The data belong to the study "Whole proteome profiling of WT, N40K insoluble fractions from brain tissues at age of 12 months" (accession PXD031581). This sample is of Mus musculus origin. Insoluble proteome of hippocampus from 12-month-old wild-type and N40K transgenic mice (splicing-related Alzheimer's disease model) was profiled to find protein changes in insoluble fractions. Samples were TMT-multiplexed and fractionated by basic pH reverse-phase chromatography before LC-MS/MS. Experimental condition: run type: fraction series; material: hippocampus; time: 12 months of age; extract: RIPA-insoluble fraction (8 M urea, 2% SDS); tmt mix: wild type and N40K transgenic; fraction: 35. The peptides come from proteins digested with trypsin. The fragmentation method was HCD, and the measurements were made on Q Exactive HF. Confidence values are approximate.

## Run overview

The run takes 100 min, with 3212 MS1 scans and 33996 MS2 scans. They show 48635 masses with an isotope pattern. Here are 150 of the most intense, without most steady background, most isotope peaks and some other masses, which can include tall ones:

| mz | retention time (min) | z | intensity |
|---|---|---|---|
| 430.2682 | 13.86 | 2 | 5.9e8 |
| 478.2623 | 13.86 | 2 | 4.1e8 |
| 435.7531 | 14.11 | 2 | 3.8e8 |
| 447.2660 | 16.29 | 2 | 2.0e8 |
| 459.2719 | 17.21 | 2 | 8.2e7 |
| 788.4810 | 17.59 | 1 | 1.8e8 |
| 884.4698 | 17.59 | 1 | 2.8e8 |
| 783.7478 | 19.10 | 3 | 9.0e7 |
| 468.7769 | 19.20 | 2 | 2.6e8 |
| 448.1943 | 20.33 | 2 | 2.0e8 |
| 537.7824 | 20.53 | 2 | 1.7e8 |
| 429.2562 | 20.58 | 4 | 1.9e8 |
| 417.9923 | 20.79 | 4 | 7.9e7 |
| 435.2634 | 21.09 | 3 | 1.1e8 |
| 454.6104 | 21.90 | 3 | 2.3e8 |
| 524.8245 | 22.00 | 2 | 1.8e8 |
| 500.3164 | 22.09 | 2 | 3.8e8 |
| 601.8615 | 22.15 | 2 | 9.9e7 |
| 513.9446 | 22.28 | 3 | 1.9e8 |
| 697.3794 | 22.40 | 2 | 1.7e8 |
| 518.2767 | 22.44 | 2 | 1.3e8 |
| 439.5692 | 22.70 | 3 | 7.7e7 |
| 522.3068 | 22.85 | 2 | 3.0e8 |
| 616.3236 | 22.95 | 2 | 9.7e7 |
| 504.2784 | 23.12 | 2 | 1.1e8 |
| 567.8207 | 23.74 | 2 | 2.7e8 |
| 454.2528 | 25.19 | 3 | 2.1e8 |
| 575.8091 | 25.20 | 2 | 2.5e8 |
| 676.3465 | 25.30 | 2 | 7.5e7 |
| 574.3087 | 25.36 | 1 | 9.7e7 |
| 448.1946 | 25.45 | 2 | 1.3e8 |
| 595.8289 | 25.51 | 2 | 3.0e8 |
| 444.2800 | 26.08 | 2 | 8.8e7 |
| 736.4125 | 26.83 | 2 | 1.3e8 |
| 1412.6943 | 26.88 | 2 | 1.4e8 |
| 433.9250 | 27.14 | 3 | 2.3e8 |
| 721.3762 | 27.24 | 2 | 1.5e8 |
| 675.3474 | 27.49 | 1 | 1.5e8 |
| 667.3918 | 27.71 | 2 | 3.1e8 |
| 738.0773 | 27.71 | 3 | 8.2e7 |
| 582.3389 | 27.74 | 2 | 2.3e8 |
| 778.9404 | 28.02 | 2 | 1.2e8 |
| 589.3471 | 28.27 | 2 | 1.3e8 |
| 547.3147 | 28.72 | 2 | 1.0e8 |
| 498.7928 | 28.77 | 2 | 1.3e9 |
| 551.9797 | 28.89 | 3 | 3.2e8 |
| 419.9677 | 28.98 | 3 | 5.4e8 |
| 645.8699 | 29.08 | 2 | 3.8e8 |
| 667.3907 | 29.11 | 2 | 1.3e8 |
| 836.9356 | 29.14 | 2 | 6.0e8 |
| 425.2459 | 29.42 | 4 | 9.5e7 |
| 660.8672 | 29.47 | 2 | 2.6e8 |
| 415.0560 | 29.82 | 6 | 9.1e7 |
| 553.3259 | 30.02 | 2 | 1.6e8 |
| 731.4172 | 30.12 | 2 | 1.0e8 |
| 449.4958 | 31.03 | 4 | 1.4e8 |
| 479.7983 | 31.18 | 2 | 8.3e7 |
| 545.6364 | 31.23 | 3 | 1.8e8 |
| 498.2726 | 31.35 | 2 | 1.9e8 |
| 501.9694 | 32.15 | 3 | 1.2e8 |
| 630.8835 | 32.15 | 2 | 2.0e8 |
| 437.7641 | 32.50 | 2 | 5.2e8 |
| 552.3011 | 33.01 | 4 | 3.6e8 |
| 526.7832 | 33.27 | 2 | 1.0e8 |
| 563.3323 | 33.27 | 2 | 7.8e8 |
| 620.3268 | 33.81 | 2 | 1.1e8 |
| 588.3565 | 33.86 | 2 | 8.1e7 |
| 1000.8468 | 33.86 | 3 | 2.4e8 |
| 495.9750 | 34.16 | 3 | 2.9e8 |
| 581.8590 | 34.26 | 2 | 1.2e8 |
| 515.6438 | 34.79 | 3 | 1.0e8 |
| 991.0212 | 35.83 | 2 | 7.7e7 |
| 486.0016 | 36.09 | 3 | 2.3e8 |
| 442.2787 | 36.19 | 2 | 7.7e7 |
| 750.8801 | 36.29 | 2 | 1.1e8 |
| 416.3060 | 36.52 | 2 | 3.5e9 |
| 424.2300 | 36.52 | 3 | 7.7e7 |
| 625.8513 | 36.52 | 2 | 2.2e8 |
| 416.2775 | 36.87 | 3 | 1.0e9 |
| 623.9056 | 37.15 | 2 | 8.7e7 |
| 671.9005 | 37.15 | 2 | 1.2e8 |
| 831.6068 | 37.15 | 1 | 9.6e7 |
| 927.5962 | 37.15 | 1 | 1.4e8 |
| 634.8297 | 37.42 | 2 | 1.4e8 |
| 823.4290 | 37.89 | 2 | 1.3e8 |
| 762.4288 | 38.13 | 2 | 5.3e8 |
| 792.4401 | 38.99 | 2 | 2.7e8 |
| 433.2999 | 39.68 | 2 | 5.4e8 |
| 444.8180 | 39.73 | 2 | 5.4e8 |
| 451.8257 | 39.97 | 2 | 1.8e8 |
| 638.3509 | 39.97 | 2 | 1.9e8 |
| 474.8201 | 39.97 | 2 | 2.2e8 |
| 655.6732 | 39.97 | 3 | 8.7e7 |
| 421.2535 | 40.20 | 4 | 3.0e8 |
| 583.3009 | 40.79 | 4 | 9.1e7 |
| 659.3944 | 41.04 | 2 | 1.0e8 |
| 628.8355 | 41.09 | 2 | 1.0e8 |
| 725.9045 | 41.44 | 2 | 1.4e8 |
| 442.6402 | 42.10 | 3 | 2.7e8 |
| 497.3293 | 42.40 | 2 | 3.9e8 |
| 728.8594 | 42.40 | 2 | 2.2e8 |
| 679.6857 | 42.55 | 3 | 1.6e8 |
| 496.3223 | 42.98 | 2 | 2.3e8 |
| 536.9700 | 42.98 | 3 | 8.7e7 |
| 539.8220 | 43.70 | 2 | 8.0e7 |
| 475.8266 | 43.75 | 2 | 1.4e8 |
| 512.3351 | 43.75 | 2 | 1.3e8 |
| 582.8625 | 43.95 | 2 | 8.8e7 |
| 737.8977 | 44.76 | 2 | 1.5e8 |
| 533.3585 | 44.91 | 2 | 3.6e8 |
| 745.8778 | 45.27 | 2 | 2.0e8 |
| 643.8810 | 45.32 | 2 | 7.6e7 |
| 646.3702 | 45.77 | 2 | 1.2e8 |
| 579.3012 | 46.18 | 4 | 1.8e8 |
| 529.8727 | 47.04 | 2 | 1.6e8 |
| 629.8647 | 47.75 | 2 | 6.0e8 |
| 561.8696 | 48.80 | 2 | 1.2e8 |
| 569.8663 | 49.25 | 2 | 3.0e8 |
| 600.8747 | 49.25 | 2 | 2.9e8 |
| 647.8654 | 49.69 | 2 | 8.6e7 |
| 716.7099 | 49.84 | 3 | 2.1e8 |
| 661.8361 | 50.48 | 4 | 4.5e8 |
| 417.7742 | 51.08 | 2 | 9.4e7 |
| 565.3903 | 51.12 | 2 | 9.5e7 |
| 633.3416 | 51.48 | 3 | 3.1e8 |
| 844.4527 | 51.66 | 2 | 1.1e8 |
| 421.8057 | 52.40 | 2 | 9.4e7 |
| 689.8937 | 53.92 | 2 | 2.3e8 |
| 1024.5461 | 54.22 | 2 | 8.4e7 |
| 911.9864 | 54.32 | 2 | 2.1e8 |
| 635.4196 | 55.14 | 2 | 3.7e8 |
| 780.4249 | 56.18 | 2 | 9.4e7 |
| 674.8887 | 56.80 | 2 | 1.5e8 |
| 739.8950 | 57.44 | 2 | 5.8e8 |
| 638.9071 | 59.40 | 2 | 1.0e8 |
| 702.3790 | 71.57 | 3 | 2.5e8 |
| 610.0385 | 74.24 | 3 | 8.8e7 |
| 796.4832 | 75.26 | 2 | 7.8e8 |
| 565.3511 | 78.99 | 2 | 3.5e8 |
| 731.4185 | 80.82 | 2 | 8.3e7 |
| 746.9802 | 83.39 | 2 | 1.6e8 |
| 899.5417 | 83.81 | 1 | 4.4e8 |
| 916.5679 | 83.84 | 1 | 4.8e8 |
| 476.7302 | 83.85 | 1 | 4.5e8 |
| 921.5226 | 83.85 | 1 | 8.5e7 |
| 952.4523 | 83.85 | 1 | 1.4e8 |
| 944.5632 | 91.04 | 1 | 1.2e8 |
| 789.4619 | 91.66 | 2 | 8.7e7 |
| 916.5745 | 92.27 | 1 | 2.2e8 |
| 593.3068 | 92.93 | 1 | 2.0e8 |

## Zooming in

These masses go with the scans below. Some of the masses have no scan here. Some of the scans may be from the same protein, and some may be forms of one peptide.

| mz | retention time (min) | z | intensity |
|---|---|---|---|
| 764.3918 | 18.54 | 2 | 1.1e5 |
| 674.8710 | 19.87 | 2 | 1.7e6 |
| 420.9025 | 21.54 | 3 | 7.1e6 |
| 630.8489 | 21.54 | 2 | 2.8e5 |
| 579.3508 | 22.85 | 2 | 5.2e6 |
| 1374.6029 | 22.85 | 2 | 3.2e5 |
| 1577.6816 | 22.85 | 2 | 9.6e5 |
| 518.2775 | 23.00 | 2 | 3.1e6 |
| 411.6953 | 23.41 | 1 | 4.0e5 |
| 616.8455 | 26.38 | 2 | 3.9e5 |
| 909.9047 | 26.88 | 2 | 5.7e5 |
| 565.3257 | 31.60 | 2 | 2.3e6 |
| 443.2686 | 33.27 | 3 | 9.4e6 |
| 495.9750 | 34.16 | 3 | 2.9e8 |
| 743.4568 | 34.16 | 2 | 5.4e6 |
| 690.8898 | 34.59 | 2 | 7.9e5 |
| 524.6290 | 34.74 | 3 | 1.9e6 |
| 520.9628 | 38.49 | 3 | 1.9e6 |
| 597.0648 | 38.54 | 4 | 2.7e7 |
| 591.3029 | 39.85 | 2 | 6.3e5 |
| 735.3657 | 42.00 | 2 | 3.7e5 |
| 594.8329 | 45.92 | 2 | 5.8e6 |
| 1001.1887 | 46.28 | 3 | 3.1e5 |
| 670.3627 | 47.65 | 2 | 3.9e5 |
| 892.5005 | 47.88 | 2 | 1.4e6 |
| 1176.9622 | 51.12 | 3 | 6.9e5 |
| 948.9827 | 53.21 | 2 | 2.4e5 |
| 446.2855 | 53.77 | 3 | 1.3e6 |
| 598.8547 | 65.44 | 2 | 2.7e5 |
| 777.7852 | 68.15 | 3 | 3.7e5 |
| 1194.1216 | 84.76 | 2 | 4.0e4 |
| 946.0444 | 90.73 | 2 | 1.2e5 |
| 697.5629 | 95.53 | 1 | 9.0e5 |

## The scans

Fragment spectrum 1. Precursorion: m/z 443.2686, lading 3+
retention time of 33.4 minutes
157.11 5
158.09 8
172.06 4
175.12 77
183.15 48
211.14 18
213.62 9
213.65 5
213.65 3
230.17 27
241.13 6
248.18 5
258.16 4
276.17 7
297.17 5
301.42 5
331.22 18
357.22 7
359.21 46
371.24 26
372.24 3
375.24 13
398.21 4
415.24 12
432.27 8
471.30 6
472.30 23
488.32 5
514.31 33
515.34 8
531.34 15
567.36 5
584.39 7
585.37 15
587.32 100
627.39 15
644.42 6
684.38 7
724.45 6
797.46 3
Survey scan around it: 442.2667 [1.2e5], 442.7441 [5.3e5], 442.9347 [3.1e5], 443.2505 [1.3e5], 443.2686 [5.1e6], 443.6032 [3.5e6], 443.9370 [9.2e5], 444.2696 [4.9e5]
Interpretation: (+229.16)-EIDPIVTRR
Chance of being right: 99%
Competing matches: none in contention
Assignments: [(175.12, "y1 +R"), (331.22, "y2 +R"), (432.27, "y3 +T"), (531.34, "y4 +V"), (644.42, "y5 +I"), (371.24, "y6++ +P"), (359.21, "b1 +(+229.16)-E"), (472.30, "b2 +I"), (587.32, "b3 +D"), (684.38, "b4 +P"), (797.46, "b5 +I"), (157.11, "y1-H2O"), (158.09, "y1-NH3"), (415.24, "y3-NH3"), (514.31, "y4-NH3"), (627.39, "y5-NH3"), (724.45, "y6-NH3"), (183.15, "internal PI-CO"), (211.14, "internal PI"), (258.16, "internal TR"), (357.22, "internal VTR"), (567.36, "internal PIVTR"), (230.17, "whole tag")]

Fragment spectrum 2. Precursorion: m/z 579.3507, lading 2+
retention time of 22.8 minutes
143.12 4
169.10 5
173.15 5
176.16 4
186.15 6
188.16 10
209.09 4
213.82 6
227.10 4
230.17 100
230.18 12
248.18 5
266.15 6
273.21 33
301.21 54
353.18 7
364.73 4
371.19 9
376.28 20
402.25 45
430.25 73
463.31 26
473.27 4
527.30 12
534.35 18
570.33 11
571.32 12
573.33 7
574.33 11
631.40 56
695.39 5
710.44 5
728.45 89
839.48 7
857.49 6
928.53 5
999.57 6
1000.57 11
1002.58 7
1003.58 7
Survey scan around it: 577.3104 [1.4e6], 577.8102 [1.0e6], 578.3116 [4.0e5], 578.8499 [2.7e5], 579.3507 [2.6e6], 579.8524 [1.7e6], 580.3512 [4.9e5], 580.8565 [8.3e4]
Interpretation: (+229.16)-AEPPASK(+229.16)
Chance of being right: 99%
Competing matches: none in contention
Assignments: [(376.28, "y1 +K(+229.16)"), (463.31, "y2 +S"), (534.35, "y3 +A"), (631.40, "y4 +P"), (728.45, "y5 +P"), (364.73, "y5++"), (857.49, "y6 +E"), (301.21, "b1 +(+229.16)-A"), (430.25, "b2 +E"), (527.30, "b3 +P"), (695.39, "b5 +PA"), (710.44, "y5-H2O"), (839.48, "y6-H2O"), (273.21, "a1"), (402.25, "a2"), (169.10, "internal PA"), (209.09, "internal EP-H2O"), (227.10, "internal EP"), (266.15, "internal PPA"), (353.18, "internal PPAS"), (230.17, "whole tag")]

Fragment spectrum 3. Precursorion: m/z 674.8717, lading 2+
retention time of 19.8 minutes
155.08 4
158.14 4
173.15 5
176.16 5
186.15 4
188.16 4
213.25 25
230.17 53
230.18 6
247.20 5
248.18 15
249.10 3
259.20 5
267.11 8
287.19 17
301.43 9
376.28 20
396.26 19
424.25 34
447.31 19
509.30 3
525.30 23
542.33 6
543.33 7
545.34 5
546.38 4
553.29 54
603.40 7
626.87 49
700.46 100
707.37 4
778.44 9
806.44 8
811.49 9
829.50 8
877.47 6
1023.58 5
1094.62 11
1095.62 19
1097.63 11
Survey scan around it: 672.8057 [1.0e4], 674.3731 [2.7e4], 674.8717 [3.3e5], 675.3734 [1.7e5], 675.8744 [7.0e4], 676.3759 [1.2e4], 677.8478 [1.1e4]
Interpretation: (+229.16)-GHM(+15.99)TTEAK(+229.16)
Chance of being right: 80%
Competing matches: none in contention
Assignments: [(376.28, "y1 +K(+229.16)"), (447.31, "y2 +A"), (287.19, "b1 +(+229.16)-G"), (424.25, "b2 +H"), (259.20, "a1"), (396.26, "a2"), (230.17, "whole tag")]

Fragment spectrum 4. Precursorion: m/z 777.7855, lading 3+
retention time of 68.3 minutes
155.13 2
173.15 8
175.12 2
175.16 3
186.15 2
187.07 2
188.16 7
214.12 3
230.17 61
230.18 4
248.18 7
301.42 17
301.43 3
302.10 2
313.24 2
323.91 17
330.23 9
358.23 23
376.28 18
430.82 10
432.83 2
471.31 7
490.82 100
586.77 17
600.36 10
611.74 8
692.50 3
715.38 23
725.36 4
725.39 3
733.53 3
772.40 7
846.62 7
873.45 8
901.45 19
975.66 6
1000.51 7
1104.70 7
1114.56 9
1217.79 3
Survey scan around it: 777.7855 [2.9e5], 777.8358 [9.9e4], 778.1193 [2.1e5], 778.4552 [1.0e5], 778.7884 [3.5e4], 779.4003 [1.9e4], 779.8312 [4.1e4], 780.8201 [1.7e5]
Interpretation: (+229.16)-QLEN(+0.98)GEVNIEELK(+229.16)K(+229.16)
Chance of being right: 99%
Competing matches: none in contention
Assignments: [(376.28, "y1 +K(+229.16)"), (733.53, "y2 +K(+229.16)"), (846.62, "y3 +L"), (975.66, "y4 +E"), (1104.70, "y5 +E"), (1217.79, "y6 +I"), (358.23, "b1 +(+229.16)-Q"), (471.31, "b2 +L"), (600.36, "b3 +E"), (715.38, "b4 +N(+0.98)"), (772.40, "b5 +G"), (901.45, "b6 +E"), (1000.51, "b7 +V"), (1114.56, "b8 +N"), (330.23, "a1"), (873.45, "a6"), (302.10, "internal EN(+0.98)G"), (230.17, "whole tag")]

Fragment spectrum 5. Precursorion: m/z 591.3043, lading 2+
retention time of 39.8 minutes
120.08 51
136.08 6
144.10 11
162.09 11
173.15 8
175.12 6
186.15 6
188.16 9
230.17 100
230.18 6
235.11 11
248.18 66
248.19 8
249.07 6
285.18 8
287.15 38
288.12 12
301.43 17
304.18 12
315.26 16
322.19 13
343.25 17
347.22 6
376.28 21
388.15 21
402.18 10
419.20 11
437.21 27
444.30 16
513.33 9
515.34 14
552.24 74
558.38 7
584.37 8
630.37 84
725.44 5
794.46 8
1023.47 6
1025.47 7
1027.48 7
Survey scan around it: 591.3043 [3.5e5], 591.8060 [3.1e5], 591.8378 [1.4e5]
Interpretation: (+229.16)-LTADFRDD
Chance of being right: 95%
Competing matches: none in contention
Assignments: [(249.07, "y2 +DD"), (552.24, "y4 +FR"), (343.25, "b1 +(+229.16)-L"), (444.30, "b2 +T"), (515.34, "b3 +A"), (630.37, "b4 +D"), (388.15, "y3-NH3"), (315.26, "a1"), (288.12, "internal TAD"), (419.20, "internal DFR"), (120.08, "imm F"), (230.17, "whole tag")]

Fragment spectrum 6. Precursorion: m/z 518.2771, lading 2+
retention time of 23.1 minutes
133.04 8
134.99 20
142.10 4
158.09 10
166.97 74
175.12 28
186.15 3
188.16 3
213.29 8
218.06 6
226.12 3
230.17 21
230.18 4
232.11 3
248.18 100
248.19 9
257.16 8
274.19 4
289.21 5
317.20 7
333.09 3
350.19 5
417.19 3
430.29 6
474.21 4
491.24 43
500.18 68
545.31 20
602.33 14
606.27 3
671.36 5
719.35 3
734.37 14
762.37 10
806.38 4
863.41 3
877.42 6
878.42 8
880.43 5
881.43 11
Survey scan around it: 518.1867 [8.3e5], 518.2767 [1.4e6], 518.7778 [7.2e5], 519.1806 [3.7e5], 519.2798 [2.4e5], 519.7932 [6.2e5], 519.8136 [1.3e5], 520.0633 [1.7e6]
Interpretation: (+229.16)-SLDGC(+57.02)VR
Chance of being right: 99%
Competing matches: none in contention
Assignments: [(175.12, "y1 +R"), (274.19, "y2 +V"), (491.24, "y4 +GC(+57.02)"), (606.27, "y5 +D"), (719.35, "y6 +L"), (317.20, "b1 +(+229.16)-S"), (430.29, "b2 +L"), (545.31, "b3 +D"), (602.33, "b4 +G"), (762.37, "b5 +C(+57.02)"), (158.09, "y1-NH3"), (257.16, "y2-NH3"), (417.19, "y3-NH3"), (474.21, "y4-NH3"), (289.21, "a1"), (734.37, "a5"), (333.09, "internal DGC(+57.02)"), (133.04, "imm C(cam)"), (230.17, "whole tag")]

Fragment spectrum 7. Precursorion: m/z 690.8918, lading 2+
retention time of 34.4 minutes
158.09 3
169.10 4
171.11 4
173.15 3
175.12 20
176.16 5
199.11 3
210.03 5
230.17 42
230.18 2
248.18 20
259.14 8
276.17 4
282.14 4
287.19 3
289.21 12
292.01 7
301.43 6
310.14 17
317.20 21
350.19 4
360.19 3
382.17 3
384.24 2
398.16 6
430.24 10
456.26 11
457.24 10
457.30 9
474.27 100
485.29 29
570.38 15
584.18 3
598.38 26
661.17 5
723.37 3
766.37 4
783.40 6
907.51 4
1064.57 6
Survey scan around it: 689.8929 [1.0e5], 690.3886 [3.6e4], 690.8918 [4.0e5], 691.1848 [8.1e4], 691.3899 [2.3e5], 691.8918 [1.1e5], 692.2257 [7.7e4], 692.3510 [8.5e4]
Interpretation: (+229.16)-SPALPPDPTTR
Chance of being right: 99%
Competing matches: none in contention
Assignments: [(175.12, "y1 +R"), (276.17, "y2 +T"), (474.27, "y4 +PT"), (783.40, "y7 +PPD"), (1064.57, "y10 +PAL"), (317.20, "b1 +(+229.16)-S"), (485.29, "b3 +PA"), (598.38, "b4 +L"), (907.51, "b7 +PPD"), (158.09, "y1-NH3"), (259.14, "y2-NH3"), (360.19, "y3-NH3"), (456.26, "y4-H2O"), (457.24, "y4-NH3"), (766.37, "y7-NH3"), (289.21, "a1"), (457.30, "a3"), (570.38, "a4"), (169.10, "internal PA"), (171.11, "internal PT-CO"), (199.11, "internal PT"), (310.14, "internal PPD"), (230.17, "whole tag")]

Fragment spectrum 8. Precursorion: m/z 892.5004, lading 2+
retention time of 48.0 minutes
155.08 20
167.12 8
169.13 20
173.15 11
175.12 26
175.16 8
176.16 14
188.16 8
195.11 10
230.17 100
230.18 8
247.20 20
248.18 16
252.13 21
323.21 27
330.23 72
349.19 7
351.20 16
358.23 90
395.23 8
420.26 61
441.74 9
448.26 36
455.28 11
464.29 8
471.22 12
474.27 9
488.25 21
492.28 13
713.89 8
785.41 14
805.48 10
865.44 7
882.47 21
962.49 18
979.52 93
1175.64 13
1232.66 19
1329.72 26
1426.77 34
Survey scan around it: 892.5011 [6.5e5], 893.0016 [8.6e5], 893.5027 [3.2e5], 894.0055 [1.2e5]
Interpretation: (+229.16)-QPPGPVPPPSLPSER
Chance of being right: 99%
Competing matches: none in contention
Assignments: [(175.12, "y1 +R"), (488.25, "y4 +PSE"), (785.41, "y7 +PSL"), (882.47, "y8 +P"), (441.74, "y8++"), (979.52, "y9 +P"), (1175.64, "y11 +PV"), (1232.66, "y12 +G"), (1329.72, "y13 +P"), (1426.77, "y14 +P"), (713.89, "y14++"), (358.23, "b1 +(+229.16)-Q"), (455.28, "b2 +P"), (805.48, "b6"), (471.22, "y4-NH3"), (865.44, "y8-NH3"), (962.49, "y9-NH3"), (330.23, "a1"), (155.08, "internal PG"), (167.12, "internal PP-CO"), (195.11, "internal PP"), (252.13, "internal PPG"), (349.19, "internal PPGP"), (351.20, "internal PGPV"), (395.23, "internal PPSL"), (448.26, "internal PPGPV"), (492.28, "internal PPPSL"), (230.17, "whole tag")]

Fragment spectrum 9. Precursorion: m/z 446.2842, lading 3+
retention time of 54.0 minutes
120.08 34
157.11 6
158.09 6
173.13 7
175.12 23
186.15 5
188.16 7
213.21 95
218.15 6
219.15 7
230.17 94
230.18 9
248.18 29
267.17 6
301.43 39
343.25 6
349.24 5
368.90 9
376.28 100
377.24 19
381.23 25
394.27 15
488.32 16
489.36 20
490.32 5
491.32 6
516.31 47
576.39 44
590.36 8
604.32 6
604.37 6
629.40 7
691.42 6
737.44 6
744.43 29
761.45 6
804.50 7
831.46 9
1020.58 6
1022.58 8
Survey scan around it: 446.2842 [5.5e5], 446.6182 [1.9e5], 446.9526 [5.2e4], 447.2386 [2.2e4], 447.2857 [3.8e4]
Interpretation: (+229.16)-FRLDSLK(+229.16)
Chance of being right: 99%
Competing matches: none in contention
Assignments: [(376.28, "y1 +K(+229.16)"), (489.36, "y2 +L"), (576.39, "y3 +S"), (691.42, "y4 +D"), (804.50, "y5 +L"), (377.24, "b1 +(+229.16)-F"), (267.17, "b2++ +R"), (761.45, "b4 +LD"), (381.23, "b4++"), (516.31, "b2-NH3"), (629.40, "b3-NH3"), (744.43, "b4-NH3"), (831.46, "b5-NH3"), (349.24, "a1"), (120.08, "imm F"), (230.17, "whole tag")]

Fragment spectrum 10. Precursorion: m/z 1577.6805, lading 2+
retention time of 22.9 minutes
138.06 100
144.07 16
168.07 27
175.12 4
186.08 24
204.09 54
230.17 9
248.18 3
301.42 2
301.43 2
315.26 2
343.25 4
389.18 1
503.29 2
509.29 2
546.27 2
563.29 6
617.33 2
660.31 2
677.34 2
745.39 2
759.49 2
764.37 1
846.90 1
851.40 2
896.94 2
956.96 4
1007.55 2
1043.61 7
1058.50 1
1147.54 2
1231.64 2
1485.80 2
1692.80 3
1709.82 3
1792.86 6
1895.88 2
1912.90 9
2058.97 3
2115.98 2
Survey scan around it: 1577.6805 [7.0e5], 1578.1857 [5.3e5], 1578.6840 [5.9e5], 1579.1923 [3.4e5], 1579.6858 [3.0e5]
Interpretation: (+229.16)-IC(+57.02)NQN(+1444.53)SSNPYQR
Chance of being right: 90%
Competing matches: none in contention
Assignments: [(175.12, "y1 +R"), (563.29, "y4 +PYQ"), (677.34, "y5 +N"), (764.37, "y6 +S"), (851.40, "y7 +S"), (343.25, "b1 +(+229.16)-I"), (503.29, "b2 +C(+57.02)"), (617.33, "b3 +N"), (745.39, "b4 +Q"), (1147.54, "b8"), (546.27, "y4-NH3"), (660.31, "y5-NH3"), (315.26, "a1"), (138.06, "HexNAc fragment oxonium"), (144.07, "HexNAc fragment oxonium"), (168.07, "HexNAc-2H2O oxonium"), (186.08, "HexNAc-H2O oxonium"), (204.09, "HexNAc oxonium"), (956.96, "Y1++"), (1058.50, "Y2++"), (1709.82, "Y0"), (1912.90, "Y1"), (2058.97, "Y1+Fuc"), (2115.98, "Y2"), (389.18, "internal PYQ"), (230.17, "whole tag")]

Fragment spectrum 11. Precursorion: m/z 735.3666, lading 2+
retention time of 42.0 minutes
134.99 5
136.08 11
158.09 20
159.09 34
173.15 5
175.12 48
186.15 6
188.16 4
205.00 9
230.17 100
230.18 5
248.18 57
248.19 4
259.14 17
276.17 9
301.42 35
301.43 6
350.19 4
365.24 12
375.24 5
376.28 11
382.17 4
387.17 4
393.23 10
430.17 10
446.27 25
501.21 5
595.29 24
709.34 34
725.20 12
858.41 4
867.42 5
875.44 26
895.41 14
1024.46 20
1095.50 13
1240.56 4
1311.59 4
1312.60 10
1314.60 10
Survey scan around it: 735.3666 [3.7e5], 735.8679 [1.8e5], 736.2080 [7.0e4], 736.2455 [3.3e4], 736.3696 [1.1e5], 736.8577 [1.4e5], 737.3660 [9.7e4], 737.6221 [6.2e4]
Interpretation: (+229.16)-YSDNWEAVTR
Chance of being right: 99%
Competing matches: none in contention
Assignments: [(175.12, "y1 +R"), (276.17, "y2 +T"), (375.24, "y3 +V"), (446.27, "y4 +A"), (875.44, "y7 +NWE"), (393.23, "b1 +(+229.16)-Y"), (595.29, "b3 +SD"), (709.34, "b4 +N"), (895.41, "b5 +W"), (1024.46, "b6 +E"), (1095.50, "b7 +A"), (158.09, "y1-NH3"), (259.14, "y2-NH3"), (858.41, "y7-NH3"), (365.24, "a1"), (867.42, "a5"), (387.17, "internal WEA"), (430.17, "internal NWE"), (501.21, "internal NWEA"), (136.08, "imm Y"), (159.09, "imm W"), (230.17, "whole tag")]

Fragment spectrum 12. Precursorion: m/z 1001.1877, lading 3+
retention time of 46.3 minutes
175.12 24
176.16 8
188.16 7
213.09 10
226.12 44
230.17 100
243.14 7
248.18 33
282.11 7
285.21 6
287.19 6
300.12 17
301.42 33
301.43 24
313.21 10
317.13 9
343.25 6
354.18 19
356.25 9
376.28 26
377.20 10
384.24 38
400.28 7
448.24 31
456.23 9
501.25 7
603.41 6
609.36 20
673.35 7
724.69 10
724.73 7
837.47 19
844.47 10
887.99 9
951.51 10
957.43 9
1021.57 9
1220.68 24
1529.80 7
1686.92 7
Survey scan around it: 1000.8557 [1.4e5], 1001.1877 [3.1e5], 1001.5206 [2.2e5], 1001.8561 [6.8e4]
Interpretation: (+229.16)-M(+15.99)APQLDNPDSPQ(+0.98)QISISNSEARK(+229.16)
Chance of being right: 35%
Competing matches: (+229.16)-M(+15.99)APQLDNPDSPQQ(+0.98)ISISNSEARK(+229.16) (prob. 25%); (+229.16)-M(+15.99)APQLDNPDSPQQISISNSEARK(+229.16) selected as M+1 (prob. 15%)
Assignments, taking the likeliest candidate: [(376.28, "y1 +K(+229.16)"), (603.41, "y3 +AR"), (1220.68, "y9"), (844.47, "y13++"), (377.20, "b1 +(+229.16)-M(+15.99)"), (448.24, "b2 +A"), (673.35, "b4 +PQ"), (384.24, "b2-CH4SO"), (609.36, "b4-CH4SO"), (837.47, "b6-CH4SO"), (951.51, "b7-CH4SO"), (230.17, "whole tag")]

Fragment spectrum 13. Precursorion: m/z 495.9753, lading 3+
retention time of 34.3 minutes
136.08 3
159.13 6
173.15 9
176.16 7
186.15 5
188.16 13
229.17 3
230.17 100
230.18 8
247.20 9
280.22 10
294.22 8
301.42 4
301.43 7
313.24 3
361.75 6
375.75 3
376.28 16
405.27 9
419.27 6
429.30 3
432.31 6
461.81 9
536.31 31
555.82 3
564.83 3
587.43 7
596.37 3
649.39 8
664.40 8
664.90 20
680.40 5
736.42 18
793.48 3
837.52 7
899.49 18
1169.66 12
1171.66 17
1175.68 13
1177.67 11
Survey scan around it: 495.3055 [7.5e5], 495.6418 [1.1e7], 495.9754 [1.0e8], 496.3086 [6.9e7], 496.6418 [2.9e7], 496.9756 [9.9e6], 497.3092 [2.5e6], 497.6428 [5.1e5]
Interpretation: (+229.16)-K(+229.16)YSGCLK(+229.16)
Chance of being right: 90%
Competing matches: none in contention
Assignments: [(376.28, "y1 +K(+229.16)"), (649.39, "y4 +GCL"), (736.42, "y5 +S"), (899.49, "y6 +Y"), (587.43, "b1 +(+229.16)-K(+229.16)"), (294.22, "b1++"), (375.75, "b2++ +Y"), (837.52, "b3 +S"), (419.27, "b3++"), (555.82, "b6++ +GCL"), (136.08, "imm Y"), (230.17, "whole tag")]

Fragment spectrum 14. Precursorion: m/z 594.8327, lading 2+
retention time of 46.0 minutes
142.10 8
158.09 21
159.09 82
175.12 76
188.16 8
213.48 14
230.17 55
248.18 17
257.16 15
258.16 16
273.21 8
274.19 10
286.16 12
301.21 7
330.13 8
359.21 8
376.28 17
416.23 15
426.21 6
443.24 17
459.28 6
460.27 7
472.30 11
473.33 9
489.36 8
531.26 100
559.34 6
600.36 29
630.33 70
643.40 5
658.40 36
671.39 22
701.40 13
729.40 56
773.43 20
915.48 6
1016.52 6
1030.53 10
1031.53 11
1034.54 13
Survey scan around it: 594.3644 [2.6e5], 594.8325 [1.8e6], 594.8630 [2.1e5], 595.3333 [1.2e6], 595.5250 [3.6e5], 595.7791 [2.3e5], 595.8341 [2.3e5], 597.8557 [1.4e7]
Interpretation: (+229.16)-ADDVVWVR
Chance of being right: 99%
Competing matches: none in contention
Assignments: [(175.12, "y1 +R"), (274.19, "y2 +V"), (460.27, "y3 +W"), (559.34, "y4 +V"), (658.40, "y5 +V"), (773.43, "y6 +D"), (301.21, "b1 +(+229.16)-A"), (416.23, "b2 +D"), (531.26, "b3 +D"), (630.33, "b4 +V"), (729.40, "b5 +V"), (915.48, "b6 +W"), (158.09, "y1-NH3"), (257.16, "y2-NH3"), (443.24, "y3-NH3"), (273.21, "a1"), (701.40, "a5"), (258.16, "internal VW-CO"), (286.16, "internal VW"), (330.13, "internal DDV"), (159.09, "imm W"), (230.17, "whole tag")]

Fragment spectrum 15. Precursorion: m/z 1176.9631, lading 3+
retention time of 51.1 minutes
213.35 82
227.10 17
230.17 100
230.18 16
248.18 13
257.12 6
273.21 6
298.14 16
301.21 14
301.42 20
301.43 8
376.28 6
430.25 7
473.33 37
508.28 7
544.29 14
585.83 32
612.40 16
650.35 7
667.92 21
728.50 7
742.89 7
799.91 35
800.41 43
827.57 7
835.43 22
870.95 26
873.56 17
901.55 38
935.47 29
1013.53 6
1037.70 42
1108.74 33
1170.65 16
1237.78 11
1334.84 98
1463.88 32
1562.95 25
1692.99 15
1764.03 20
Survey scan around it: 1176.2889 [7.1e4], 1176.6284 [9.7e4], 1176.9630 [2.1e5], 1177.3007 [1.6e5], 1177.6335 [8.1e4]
Interpretation: not identified

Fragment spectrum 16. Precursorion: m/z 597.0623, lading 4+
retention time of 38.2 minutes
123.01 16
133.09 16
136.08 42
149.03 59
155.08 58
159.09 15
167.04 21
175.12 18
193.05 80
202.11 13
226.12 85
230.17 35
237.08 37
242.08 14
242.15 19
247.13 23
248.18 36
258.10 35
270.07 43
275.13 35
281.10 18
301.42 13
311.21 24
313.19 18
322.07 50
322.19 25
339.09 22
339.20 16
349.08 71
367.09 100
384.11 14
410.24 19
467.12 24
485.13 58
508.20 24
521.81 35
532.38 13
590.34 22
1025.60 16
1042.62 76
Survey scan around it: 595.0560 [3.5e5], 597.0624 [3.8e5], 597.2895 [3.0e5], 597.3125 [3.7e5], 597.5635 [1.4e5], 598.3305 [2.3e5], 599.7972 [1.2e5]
Interpretation: unassigned

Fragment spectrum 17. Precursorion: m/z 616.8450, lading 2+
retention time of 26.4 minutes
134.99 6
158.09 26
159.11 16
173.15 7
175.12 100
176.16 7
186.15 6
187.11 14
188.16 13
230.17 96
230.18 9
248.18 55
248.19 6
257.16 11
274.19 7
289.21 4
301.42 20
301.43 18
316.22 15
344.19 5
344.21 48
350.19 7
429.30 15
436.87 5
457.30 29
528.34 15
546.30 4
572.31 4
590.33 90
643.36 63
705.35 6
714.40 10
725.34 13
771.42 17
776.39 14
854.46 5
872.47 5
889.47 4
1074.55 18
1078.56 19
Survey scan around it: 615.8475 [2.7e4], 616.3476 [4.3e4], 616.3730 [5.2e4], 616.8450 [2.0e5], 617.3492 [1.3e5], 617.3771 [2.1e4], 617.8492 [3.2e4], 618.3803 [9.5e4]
Interpretation: (+229.16)-NIADAGTSVR
Chance of being right: 99%
Competing matches: none in contention
Assignments: [(175.12, "y1 +R"), (274.19, "y2 +V"), (590.33, "y6"), (705.35, "y7 +D"), (776.39, "y8 +A"), (889.47, "y9 +I"), (344.21, "b1 +(+229.16)-N"), (457.30, "b2 +I"), (528.34, "b3 +A"), (643.36, "b4 +D"), (714.40, "b5 +A"), (771.42, "b6 +G"), (872.47, "b7 +T"), (158.09, "y1-NH3"), (257.16, "y2-NH3"), (344.19, "y3-NH3"), (572.31, "y6-H2O"), (854.46, "b7-H2O"), (316.22, "a1"), (429.30, "a2"), (159.11, "internal SV-CO"), (187.11, "internal SV"), (230.17, "whole tag")]

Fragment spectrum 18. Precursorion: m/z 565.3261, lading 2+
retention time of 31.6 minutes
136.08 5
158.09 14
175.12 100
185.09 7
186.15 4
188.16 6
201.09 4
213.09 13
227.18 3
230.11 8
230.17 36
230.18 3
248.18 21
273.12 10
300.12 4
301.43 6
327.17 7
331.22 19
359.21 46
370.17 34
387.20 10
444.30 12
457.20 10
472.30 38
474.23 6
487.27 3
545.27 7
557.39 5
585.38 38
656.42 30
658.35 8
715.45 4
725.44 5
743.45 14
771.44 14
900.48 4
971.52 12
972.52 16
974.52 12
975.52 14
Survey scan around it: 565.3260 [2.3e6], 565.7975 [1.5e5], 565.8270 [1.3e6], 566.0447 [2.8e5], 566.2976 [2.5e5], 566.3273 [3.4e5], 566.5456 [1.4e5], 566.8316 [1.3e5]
Interpretation: (+229.16)-EILASPDR
Chance of being right: 99%
Competing matches: none in contention
Assignments: [(175.12, "y1 +R"), (387.20, "y3 +PD"), (474.23, "y4 +S"), (545.27, "y5 +A"), (658.35, "y6 +L"), (771.44, "y7 +I"), (359.21, "b1 +(+229.16)-E"), (472.30, "b2 +I"), (585.38, "b3 +L"), (656.42, "b4 +A"), (743.45, "b5 +S"), (158.09, "y1-NH3"), (273.12, "y2-NH3"), (370.17, "y3-NH3"), (457.20, "y4-NH3"), (725.44, "b5-H2O"), (331.22, "a1"), (444.30, "a2"), (557.39, "a3"), (715.45, "a5"), (185.09, "internal SP"), (213.09, "internal PD"), (227.18, "internal IL"), (300.12, "internal SPD"), (230.17, "whole tag")]

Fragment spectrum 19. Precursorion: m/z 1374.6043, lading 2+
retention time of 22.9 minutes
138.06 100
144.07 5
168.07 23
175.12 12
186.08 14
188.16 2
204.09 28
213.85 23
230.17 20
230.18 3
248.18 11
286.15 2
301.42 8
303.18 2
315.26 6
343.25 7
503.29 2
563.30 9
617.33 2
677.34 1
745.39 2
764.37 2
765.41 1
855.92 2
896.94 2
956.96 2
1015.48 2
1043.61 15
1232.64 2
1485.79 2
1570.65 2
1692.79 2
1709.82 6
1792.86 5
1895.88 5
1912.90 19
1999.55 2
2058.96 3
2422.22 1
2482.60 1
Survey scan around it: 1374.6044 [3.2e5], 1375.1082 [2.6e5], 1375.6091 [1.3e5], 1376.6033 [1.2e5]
Interpretation: (+229.16)-IC(+57.02)NQN(+1038.38)SSNPYQR
Chance of being right: 90%
Competing matches: none in contention
Assignments: [(175.12, "y1 +R"), (303.18, "y2 +Q"), (563.30, "y4 +PY"), (677.34, "y5 +N"), (764.37, "y6 +S"), (343.25, "b1 +(+229.16)-I"), (503.29, "b2 +C(+57.02)"), (617.33, "b3 +N"), (745.39, "b4 +Q"), (286.15, "y2-NH3"), (1015.48, "b7-H2O"), (315.26, "a1"), (138.06, "HexNAc fragment oxonium"), (144.07, "HexNAc fragment oxonium"), (168.07, "HexNAc-2H2O oxonium"), (186.08, "HexNAc-H2O oxonium"), (204.09, "HexNAc oxonium"), (956.96, "Y1++"), (1709.82, "Y0"), (1912.90, "Y1"), (2058.96, "Y1+Fuc"), (230.17, "whole tag")]

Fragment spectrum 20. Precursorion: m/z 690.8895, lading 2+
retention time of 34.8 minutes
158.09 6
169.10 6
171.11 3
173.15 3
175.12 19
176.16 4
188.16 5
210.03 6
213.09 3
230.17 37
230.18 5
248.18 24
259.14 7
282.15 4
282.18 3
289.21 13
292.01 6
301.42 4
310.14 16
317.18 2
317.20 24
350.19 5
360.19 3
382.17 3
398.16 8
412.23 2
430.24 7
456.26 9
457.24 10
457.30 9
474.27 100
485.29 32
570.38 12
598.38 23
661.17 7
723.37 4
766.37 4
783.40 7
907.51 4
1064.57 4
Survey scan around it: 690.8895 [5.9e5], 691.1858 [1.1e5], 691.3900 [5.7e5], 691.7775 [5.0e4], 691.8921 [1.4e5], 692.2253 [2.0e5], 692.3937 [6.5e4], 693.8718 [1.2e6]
The same precursor as scan 7 and at about the same time. Shared peaks include that scan's b1, b3, b4, b7, y1, y4, y7 and y10.
Interpretation: (+229.16)-SPALPPDPTTR
Chance of being right: 99%
Competing matches: none in contention
Assignments: [(175.12, "y1 +R"), (474.27, "y4 +PTT"), (783.40, "y7 +PPD"), (1064.57, "y10 +PAL"), (317.20, "b1 +(+229.16)-S"), (485.29, "b3 +PA"), (598.38, "b4 +L"), (907.51, "b7 +PPD"), (158.09, "y1-NH3"), (259.14, "y2-NH3"), (360.19, "y3-NH3"), (456.26, "y4-H2O"), (457.24, "y4-NH3"), (766.37, "y7-NH3"), (289.21, "a1"), (457.30, "a3"), (570.38, "a4"), (169.10, "internal PA"), (213.09, "internal PD"), (282.18, "internal PAL"), (310.14, "internal PPD"), (230.17, "whole tag")]

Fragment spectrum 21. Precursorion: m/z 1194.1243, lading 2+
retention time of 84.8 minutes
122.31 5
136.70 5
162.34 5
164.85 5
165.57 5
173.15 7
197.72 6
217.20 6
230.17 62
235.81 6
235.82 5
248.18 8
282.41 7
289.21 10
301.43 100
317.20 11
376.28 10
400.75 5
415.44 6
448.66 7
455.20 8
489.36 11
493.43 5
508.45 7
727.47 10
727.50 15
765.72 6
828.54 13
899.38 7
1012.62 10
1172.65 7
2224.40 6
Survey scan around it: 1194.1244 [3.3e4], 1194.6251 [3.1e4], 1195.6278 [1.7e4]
Interpretation: (+229.16)-SPPEMLESDC(+57.02)PSPLELK(+229.16)
Chance of being right: 90%
Competing matches: none in contention
Assignments: [(376.28, "y1 +K(+229.16)"), (489.36, "y2 +L"), (828.54, "y5 +PLE"), (1012.62, "y7 +PS"), (1172.65, "y8 +C(+57.02)"), (317.20, "b1 +(+229.16)-S"), (289.21, "a1"), (230.17, "whole tag")]

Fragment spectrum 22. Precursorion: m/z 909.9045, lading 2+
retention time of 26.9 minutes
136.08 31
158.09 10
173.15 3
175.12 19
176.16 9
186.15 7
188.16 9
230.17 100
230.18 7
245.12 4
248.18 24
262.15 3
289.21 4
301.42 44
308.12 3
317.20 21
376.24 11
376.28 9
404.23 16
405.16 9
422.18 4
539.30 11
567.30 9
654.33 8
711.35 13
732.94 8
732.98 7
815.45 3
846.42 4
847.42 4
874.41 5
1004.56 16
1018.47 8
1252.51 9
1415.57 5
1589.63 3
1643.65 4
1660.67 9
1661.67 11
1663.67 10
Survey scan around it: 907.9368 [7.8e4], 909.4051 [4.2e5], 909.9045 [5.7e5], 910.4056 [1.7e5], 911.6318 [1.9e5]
Interpretation: (+229.16)-SSYSGYSGYSQC(+57.02)SR selected as M+1
Chance of being right: 90%
Competing matches: (+229.16)-SSYSGYSGYSQ(+0.98)C(+57.02)SR (prob. 10%)
Deamidation and a 13C precursor both add about 1 Da.
Assignments, taking the likeliest candidate: [(175.12, "y1 +R"), (262.15, "y2 +S"), (422.18, "y3 +C(+57.02)"), (317.20, "b1 +(+229.16)-S"), (404.23, "b2 +S"), (567.30, "b3 +Y"), (654.33, "b4 +S"), (711.35, "b5 +G"), (874.41, "b6 +Y"), (1018.47, "b8 +SG"), (158.09, "y1-NH3"), (245.12, "y2-NH3"), (405.16, "y3-NH3"), (289.21, "a1"), (376.24, "a2"), (539.30, "a3"), (846.42, "a6"), (308.12, "internal YSG"), (136.08, "imm Y"), (230.17, "whole tag"), (847.42, "a6 iso1")]

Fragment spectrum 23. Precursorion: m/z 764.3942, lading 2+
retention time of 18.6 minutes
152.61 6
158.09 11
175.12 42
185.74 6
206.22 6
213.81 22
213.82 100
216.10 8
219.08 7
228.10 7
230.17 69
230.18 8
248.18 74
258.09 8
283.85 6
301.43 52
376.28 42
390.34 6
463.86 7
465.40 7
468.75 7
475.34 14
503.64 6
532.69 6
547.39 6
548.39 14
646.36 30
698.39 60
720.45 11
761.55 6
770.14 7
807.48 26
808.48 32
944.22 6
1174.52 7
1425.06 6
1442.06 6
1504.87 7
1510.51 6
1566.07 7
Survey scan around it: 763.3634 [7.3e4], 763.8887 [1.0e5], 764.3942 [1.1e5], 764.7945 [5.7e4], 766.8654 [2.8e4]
Interpretation: not identified

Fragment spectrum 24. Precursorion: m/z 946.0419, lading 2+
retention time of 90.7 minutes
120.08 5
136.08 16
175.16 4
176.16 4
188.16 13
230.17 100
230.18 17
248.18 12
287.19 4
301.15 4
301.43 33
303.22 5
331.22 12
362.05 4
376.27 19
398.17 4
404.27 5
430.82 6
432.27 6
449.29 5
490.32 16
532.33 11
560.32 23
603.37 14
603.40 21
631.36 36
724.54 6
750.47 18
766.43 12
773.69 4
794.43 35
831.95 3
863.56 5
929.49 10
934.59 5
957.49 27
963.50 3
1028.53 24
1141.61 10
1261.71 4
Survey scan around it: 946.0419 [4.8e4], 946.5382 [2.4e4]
Interpretation: (+229.16)-TTQAYYAIFLNK(+229.16)
Chance of being right: 99%
Competing matches: none in contention
Assignments: [(376.27, "y1 +K(+229.16)"), (490.32, "y2 +N"), (603.40, "y3 +L"), (750.47, "y4 +F"), (863.56, "y5 +I"), (934.59, "y6 +A"), (331.22, "b1 +(+229.16)-T"), (432.27, "b2 +T"), (560.32, "b3 +Q"), (631.36, "b4 +A"), (794.43, "b5 +Y"), (957.49, "b6 +Y"), (1028.53, "b7 +A"), (1141.61, "b8 +I"), (303.22, "a1"), (404.27, "a2"), (532.33, "a3"), (603.37, "a4"), (766.43, "a5"), (929.49, "a6"), (301.15, "internal TQA"), (398.17, "internal AYY"), (120.08, "imm F"), (136.08, "imm Y"), (230.17, "whole tag")]

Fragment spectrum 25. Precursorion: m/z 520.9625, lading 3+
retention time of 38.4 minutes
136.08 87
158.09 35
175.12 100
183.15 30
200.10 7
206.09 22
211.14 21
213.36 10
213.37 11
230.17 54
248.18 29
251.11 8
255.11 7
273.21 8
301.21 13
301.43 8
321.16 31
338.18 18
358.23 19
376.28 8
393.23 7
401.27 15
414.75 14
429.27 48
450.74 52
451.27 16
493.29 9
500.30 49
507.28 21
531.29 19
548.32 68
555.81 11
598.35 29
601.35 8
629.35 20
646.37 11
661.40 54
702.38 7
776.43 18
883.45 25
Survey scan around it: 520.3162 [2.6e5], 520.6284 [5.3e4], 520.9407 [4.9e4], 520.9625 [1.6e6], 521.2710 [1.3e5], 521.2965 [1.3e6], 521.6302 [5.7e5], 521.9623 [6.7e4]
Interpretation: (+229.16)-AGAAERDLPLYR
Chance of being right: 99%
Competing matches: none in contention
Assignments: [(175.12, "y1 +R"), (338.18, "y2 +Y"), (451.27, "y3 +L"), (548.32, "y4 +P"), (661.40, "y5 +L"), (776.43, "y6 +D"), (531.29, "y8++ +ER"), (301.21, "b1 +(+229.16)-A"), (358.23, "b2 +G"), (429.27, "b3 +A"), (500.30, "b4 +A"), (629.35, "b5 +E"), (393.23, "b6++ +R"), (450.74, "b7++ +D"), (507.28, "b8++ +L"), (555.81, "b9++ +P"), (158.09, "y1-NH3"), (321.16, "y2-NH3"), (883.45, "b7-NH3"), (273.21, "a1"), (401.27, "a3"), (601.35, "a5"), (183.15, "internal LP-CO"), (200.10, "internal GAA"), (211.14, "internal LP"), (136.08, "imm Y"), (230.17, "whole tag")]

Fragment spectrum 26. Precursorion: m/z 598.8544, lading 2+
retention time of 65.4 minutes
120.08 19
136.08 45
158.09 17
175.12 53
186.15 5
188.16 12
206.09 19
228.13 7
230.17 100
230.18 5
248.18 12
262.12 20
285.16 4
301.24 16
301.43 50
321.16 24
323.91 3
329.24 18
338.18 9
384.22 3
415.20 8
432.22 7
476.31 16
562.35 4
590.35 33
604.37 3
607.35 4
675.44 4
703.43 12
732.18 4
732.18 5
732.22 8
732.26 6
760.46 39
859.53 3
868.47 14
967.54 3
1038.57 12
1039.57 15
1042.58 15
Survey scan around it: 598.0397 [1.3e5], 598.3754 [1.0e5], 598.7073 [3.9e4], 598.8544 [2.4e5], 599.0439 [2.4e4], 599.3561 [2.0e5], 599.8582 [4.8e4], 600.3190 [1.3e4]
Interpretation: (+229.16)-VFNLGVYR
Chance of being right: 99%
Competing matches: none in contention
Assignments: [(175.12, "y1 +R"), (338.18, "y2 +Y"), (607.35, "y5 +LGV"), (868.47, "y7 +FN"), (329.24, "b1 +(+229.16)-V"), (476.31, "b2 +F"), (590.35, "b3 +N"), (703.43, "b4 +L"), (760.46, "b5 +G"), (859.53, "b6 +V"), (158.09, "y1-NH3"), (321.16, "y2-NH3"), (301.24, "a1"), (562.35, "a3"), (675.44, "a4"), (228.13, "internal NL"), (262.12, "internal FN"), (285.16, "internal NLG"), (384.22, "internal NLGV"), (432.22, "internal FNLG"), (120.08, "imm F"), (136.08, "imm Y"), (230.17, "whole tag")]

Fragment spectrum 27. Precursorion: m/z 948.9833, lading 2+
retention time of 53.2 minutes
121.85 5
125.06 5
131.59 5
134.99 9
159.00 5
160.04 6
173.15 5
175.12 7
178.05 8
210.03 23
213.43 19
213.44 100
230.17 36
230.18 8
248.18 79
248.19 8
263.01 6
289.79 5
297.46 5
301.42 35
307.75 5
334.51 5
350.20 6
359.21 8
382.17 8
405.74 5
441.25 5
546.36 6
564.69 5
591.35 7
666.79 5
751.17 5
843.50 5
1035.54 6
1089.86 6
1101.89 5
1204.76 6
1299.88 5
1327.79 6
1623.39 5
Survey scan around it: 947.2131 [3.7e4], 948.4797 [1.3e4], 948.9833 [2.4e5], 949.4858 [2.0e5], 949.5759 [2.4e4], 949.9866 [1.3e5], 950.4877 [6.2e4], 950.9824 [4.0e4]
Interpretation: unidentified

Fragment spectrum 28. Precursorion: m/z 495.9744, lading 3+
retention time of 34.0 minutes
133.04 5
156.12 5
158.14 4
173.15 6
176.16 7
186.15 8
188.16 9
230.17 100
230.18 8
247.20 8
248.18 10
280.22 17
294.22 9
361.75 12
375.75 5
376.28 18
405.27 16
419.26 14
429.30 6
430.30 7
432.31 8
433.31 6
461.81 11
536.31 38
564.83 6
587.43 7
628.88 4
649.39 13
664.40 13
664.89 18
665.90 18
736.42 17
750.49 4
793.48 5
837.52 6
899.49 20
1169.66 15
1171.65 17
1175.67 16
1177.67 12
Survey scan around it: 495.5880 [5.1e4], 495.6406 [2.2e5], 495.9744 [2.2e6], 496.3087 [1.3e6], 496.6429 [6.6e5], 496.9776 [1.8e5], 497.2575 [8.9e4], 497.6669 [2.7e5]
Same precursor as scan 13 and at about the same time. Shared peaks include scan 13's b1++, b2++, b3, b3++, y1, y4, y5 and y6.
Interpretation: (+229.16)-K(+229.16)YSGCLK(+229.16)
Chance of being right: 90%
Competing matches: none in contention
Assignments: [(376.28, "y1 +K(+229.16)"), (649.39, "y4 +GCL"), (736.42, "y5 +S"), (899.49, "y6 +Y"), (587.43, "b1 +(+229.16)-K(+229.16)"), (294.22, "b1++"), (750.49, "b2 +Y"), (375.75, "b2++"), (837.52, "b3 +S"), (419.26, "b3++"), (230.17, "whole tag")]

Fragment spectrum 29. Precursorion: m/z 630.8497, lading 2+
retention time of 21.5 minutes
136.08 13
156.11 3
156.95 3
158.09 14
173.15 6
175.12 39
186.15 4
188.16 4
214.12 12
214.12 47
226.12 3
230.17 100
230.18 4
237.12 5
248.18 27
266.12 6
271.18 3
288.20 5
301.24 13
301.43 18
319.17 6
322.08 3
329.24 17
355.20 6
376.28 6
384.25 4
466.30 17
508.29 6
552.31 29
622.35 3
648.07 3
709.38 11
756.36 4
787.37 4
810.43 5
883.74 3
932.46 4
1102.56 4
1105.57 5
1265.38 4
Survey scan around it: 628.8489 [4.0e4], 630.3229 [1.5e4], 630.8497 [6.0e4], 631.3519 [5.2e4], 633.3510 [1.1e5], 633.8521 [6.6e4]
Interpretation: (+229.16)-VHQDTYIR
Chance of being right: 99%
Competing matches: none in contention
Assignments: [(175.12, "y1 +R"), (288.20, "y2 +I"), (552.31, "y4 +TY"), (932.46, "y7 +HQD"), (329.24, "b1 +(+229.16)-V"), (466.30, "b2 +H"), (709.38, "b4 +QD"), (355.20, "b4++"), (810.43, "b5 +T"), (158.09, "y1-NH3"), (271.18, "y2-NH3"), (301.24, "a1"), (136.08, "imm Y"), (230.17, "whole tag")]

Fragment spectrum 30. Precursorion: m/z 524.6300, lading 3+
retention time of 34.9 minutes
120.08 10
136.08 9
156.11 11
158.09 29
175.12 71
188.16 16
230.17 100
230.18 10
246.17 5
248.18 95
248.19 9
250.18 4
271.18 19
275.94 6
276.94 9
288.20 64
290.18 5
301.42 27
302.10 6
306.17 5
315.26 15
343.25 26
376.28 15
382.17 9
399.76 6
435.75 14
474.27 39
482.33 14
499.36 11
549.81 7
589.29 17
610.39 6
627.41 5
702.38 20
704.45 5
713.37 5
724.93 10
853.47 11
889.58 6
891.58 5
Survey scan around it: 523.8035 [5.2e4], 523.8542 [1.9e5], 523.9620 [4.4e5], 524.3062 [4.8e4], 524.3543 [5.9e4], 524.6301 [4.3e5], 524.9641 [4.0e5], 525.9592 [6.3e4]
Interpretation: (+229.16)-LRQQDLDGELR
Chance of being right: 99%
Competing matches: none in contention
Assignments: [(175.12, "y1 +R"), (288.20, "y2 +L"), (474.27, "y4 +GE"), (589.29, "y5 +D"), (702.38, "y6 +L"), (343.25, "b1 +(+229.16)-L"), (499.36, "b2 +R"), (250.18, "b2++"), (627.41, "b3 +Q"), (435.75, "b5++ +QD"), (549.81, "b7++ +LD"), (158.09, "y1-NH3"), (271.18, "y2-NH3"), (482.33, "b2-NH3"), (610.39, "b3-NH3"), (853.47, "b5-NH3"), (315.26, "a1"), (302.10, "internal DGE"), (230.17, "whole tag")]

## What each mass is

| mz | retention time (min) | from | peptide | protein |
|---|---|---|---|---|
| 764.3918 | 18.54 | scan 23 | unassigned | - |
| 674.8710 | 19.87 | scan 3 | (+229.16)-GHM(+15.99)TTEAK(+229.16) (uncertain) | Cdc5l, if the peptide is right |
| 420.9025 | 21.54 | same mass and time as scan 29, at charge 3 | (+229.16)-VHQDTYIR | Elmo2 |
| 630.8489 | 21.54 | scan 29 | (+229.16)-VHQDTYIR | Elmo2 |
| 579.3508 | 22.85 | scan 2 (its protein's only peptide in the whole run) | (+229.16)-AEPPASK(+229.16) | Reep2 (rests on one peptide) |
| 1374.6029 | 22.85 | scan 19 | (+229.16)-IC(+57.02)NQN(+1038.38)SSNPYQR | Lama2 |
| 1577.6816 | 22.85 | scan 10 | (+229.16)-IC(+57.02)NQN(+1444.53)SSNPYQR | Lama2 |
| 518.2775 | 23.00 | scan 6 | (+229.16)-SLDGC(+57.02)VR | Lama2 |
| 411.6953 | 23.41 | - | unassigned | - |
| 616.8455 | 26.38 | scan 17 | (+229.16)-NIADAGTSVR | a variant or close relative of Lama2 |
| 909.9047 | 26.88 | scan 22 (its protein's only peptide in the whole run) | (+229.16)-SSYSGYSGYSQC(+57.02)SR selected as M+1 | Scn8a (rests on one peptide) |
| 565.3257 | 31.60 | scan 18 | (+229.16)-EILASPDR | Tnks1bp1 |
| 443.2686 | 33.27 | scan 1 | (+229.16)-EIDPIVTRR | Lama2 |
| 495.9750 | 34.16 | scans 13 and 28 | (+229.16)-K(+229.16)YSGCLK(+229.16) | Lama2 |
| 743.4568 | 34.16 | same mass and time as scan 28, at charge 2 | (+229.16)-K(+229.16)YSGCLK(+229.16) | Lama2 |
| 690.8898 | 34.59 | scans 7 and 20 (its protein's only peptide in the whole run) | (+229.16)-SPALPPDPTTR | Shisa7 (rests on one peptide) |
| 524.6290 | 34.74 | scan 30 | (+229.16)-LRQQDLDGELR | Cdc5l |
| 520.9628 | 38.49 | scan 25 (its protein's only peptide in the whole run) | (+229.16)-AGAAERDLPLYR | Eno2 (rests on one peptide) |
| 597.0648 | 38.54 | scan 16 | unassigned | - |
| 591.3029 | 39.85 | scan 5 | (+229.16)-LTADFRDD | Got1 |
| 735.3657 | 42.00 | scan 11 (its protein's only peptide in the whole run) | (+229.16)-YSDNWEAVTR | Igf2r (rests on one peptide) |
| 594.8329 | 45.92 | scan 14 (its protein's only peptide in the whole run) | (+229.16)-ADDVVWVR | Dars1 (rests on one peptide) |
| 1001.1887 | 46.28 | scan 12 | (+229.16)-M(+15.99)APQLDNPDSPQ(+0.98)QISISNSEARK(+229.16) (only a guess) | Lama2, if the peptide is right |
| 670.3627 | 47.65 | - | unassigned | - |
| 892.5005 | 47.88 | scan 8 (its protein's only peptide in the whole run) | (+229.16)-QPPGPVPPPSLPSER | Git1 (rests on one peptide) |
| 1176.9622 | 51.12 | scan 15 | unassigned | - |
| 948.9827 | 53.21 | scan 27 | unassigned | - |
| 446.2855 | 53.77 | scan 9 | (+229.16)-FRLDSLK(+229.16) | Tbc1d1 |
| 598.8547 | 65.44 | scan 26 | (+229.16)-VFNLGVYR | Pfkfb2 |
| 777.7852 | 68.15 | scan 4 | (+229.16)-QLEN(+0.98)GEVNIEELK(+229.16)K(+229.16) | Pde1b |
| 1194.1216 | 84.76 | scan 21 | (+229.16)-SPPEMLESDC(+57.02)PSPLELK(+229.16) | Pde1b |
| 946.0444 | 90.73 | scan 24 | (+229.16)-TTQAYYAIFLNK(+229.16) | Lama2 |
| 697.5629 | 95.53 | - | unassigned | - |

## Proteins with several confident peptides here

- Scans 1, 6, 10, 13, 17, 19, 24 and 28: 6 peptides of Laminin subunit alpha-2 (Lama2, Q60675) or of its close relatives. Scan 12 may belong here too.
- Scans 4 and 21: 2 peptides of Dual specificity calcium/calmodulin-dependent 3',5'-cyclic nucleotide phosphodiesterase 1B (Pde1b, Q01065). These scans cover residues 7-23 and 44-57 of its 535 residues.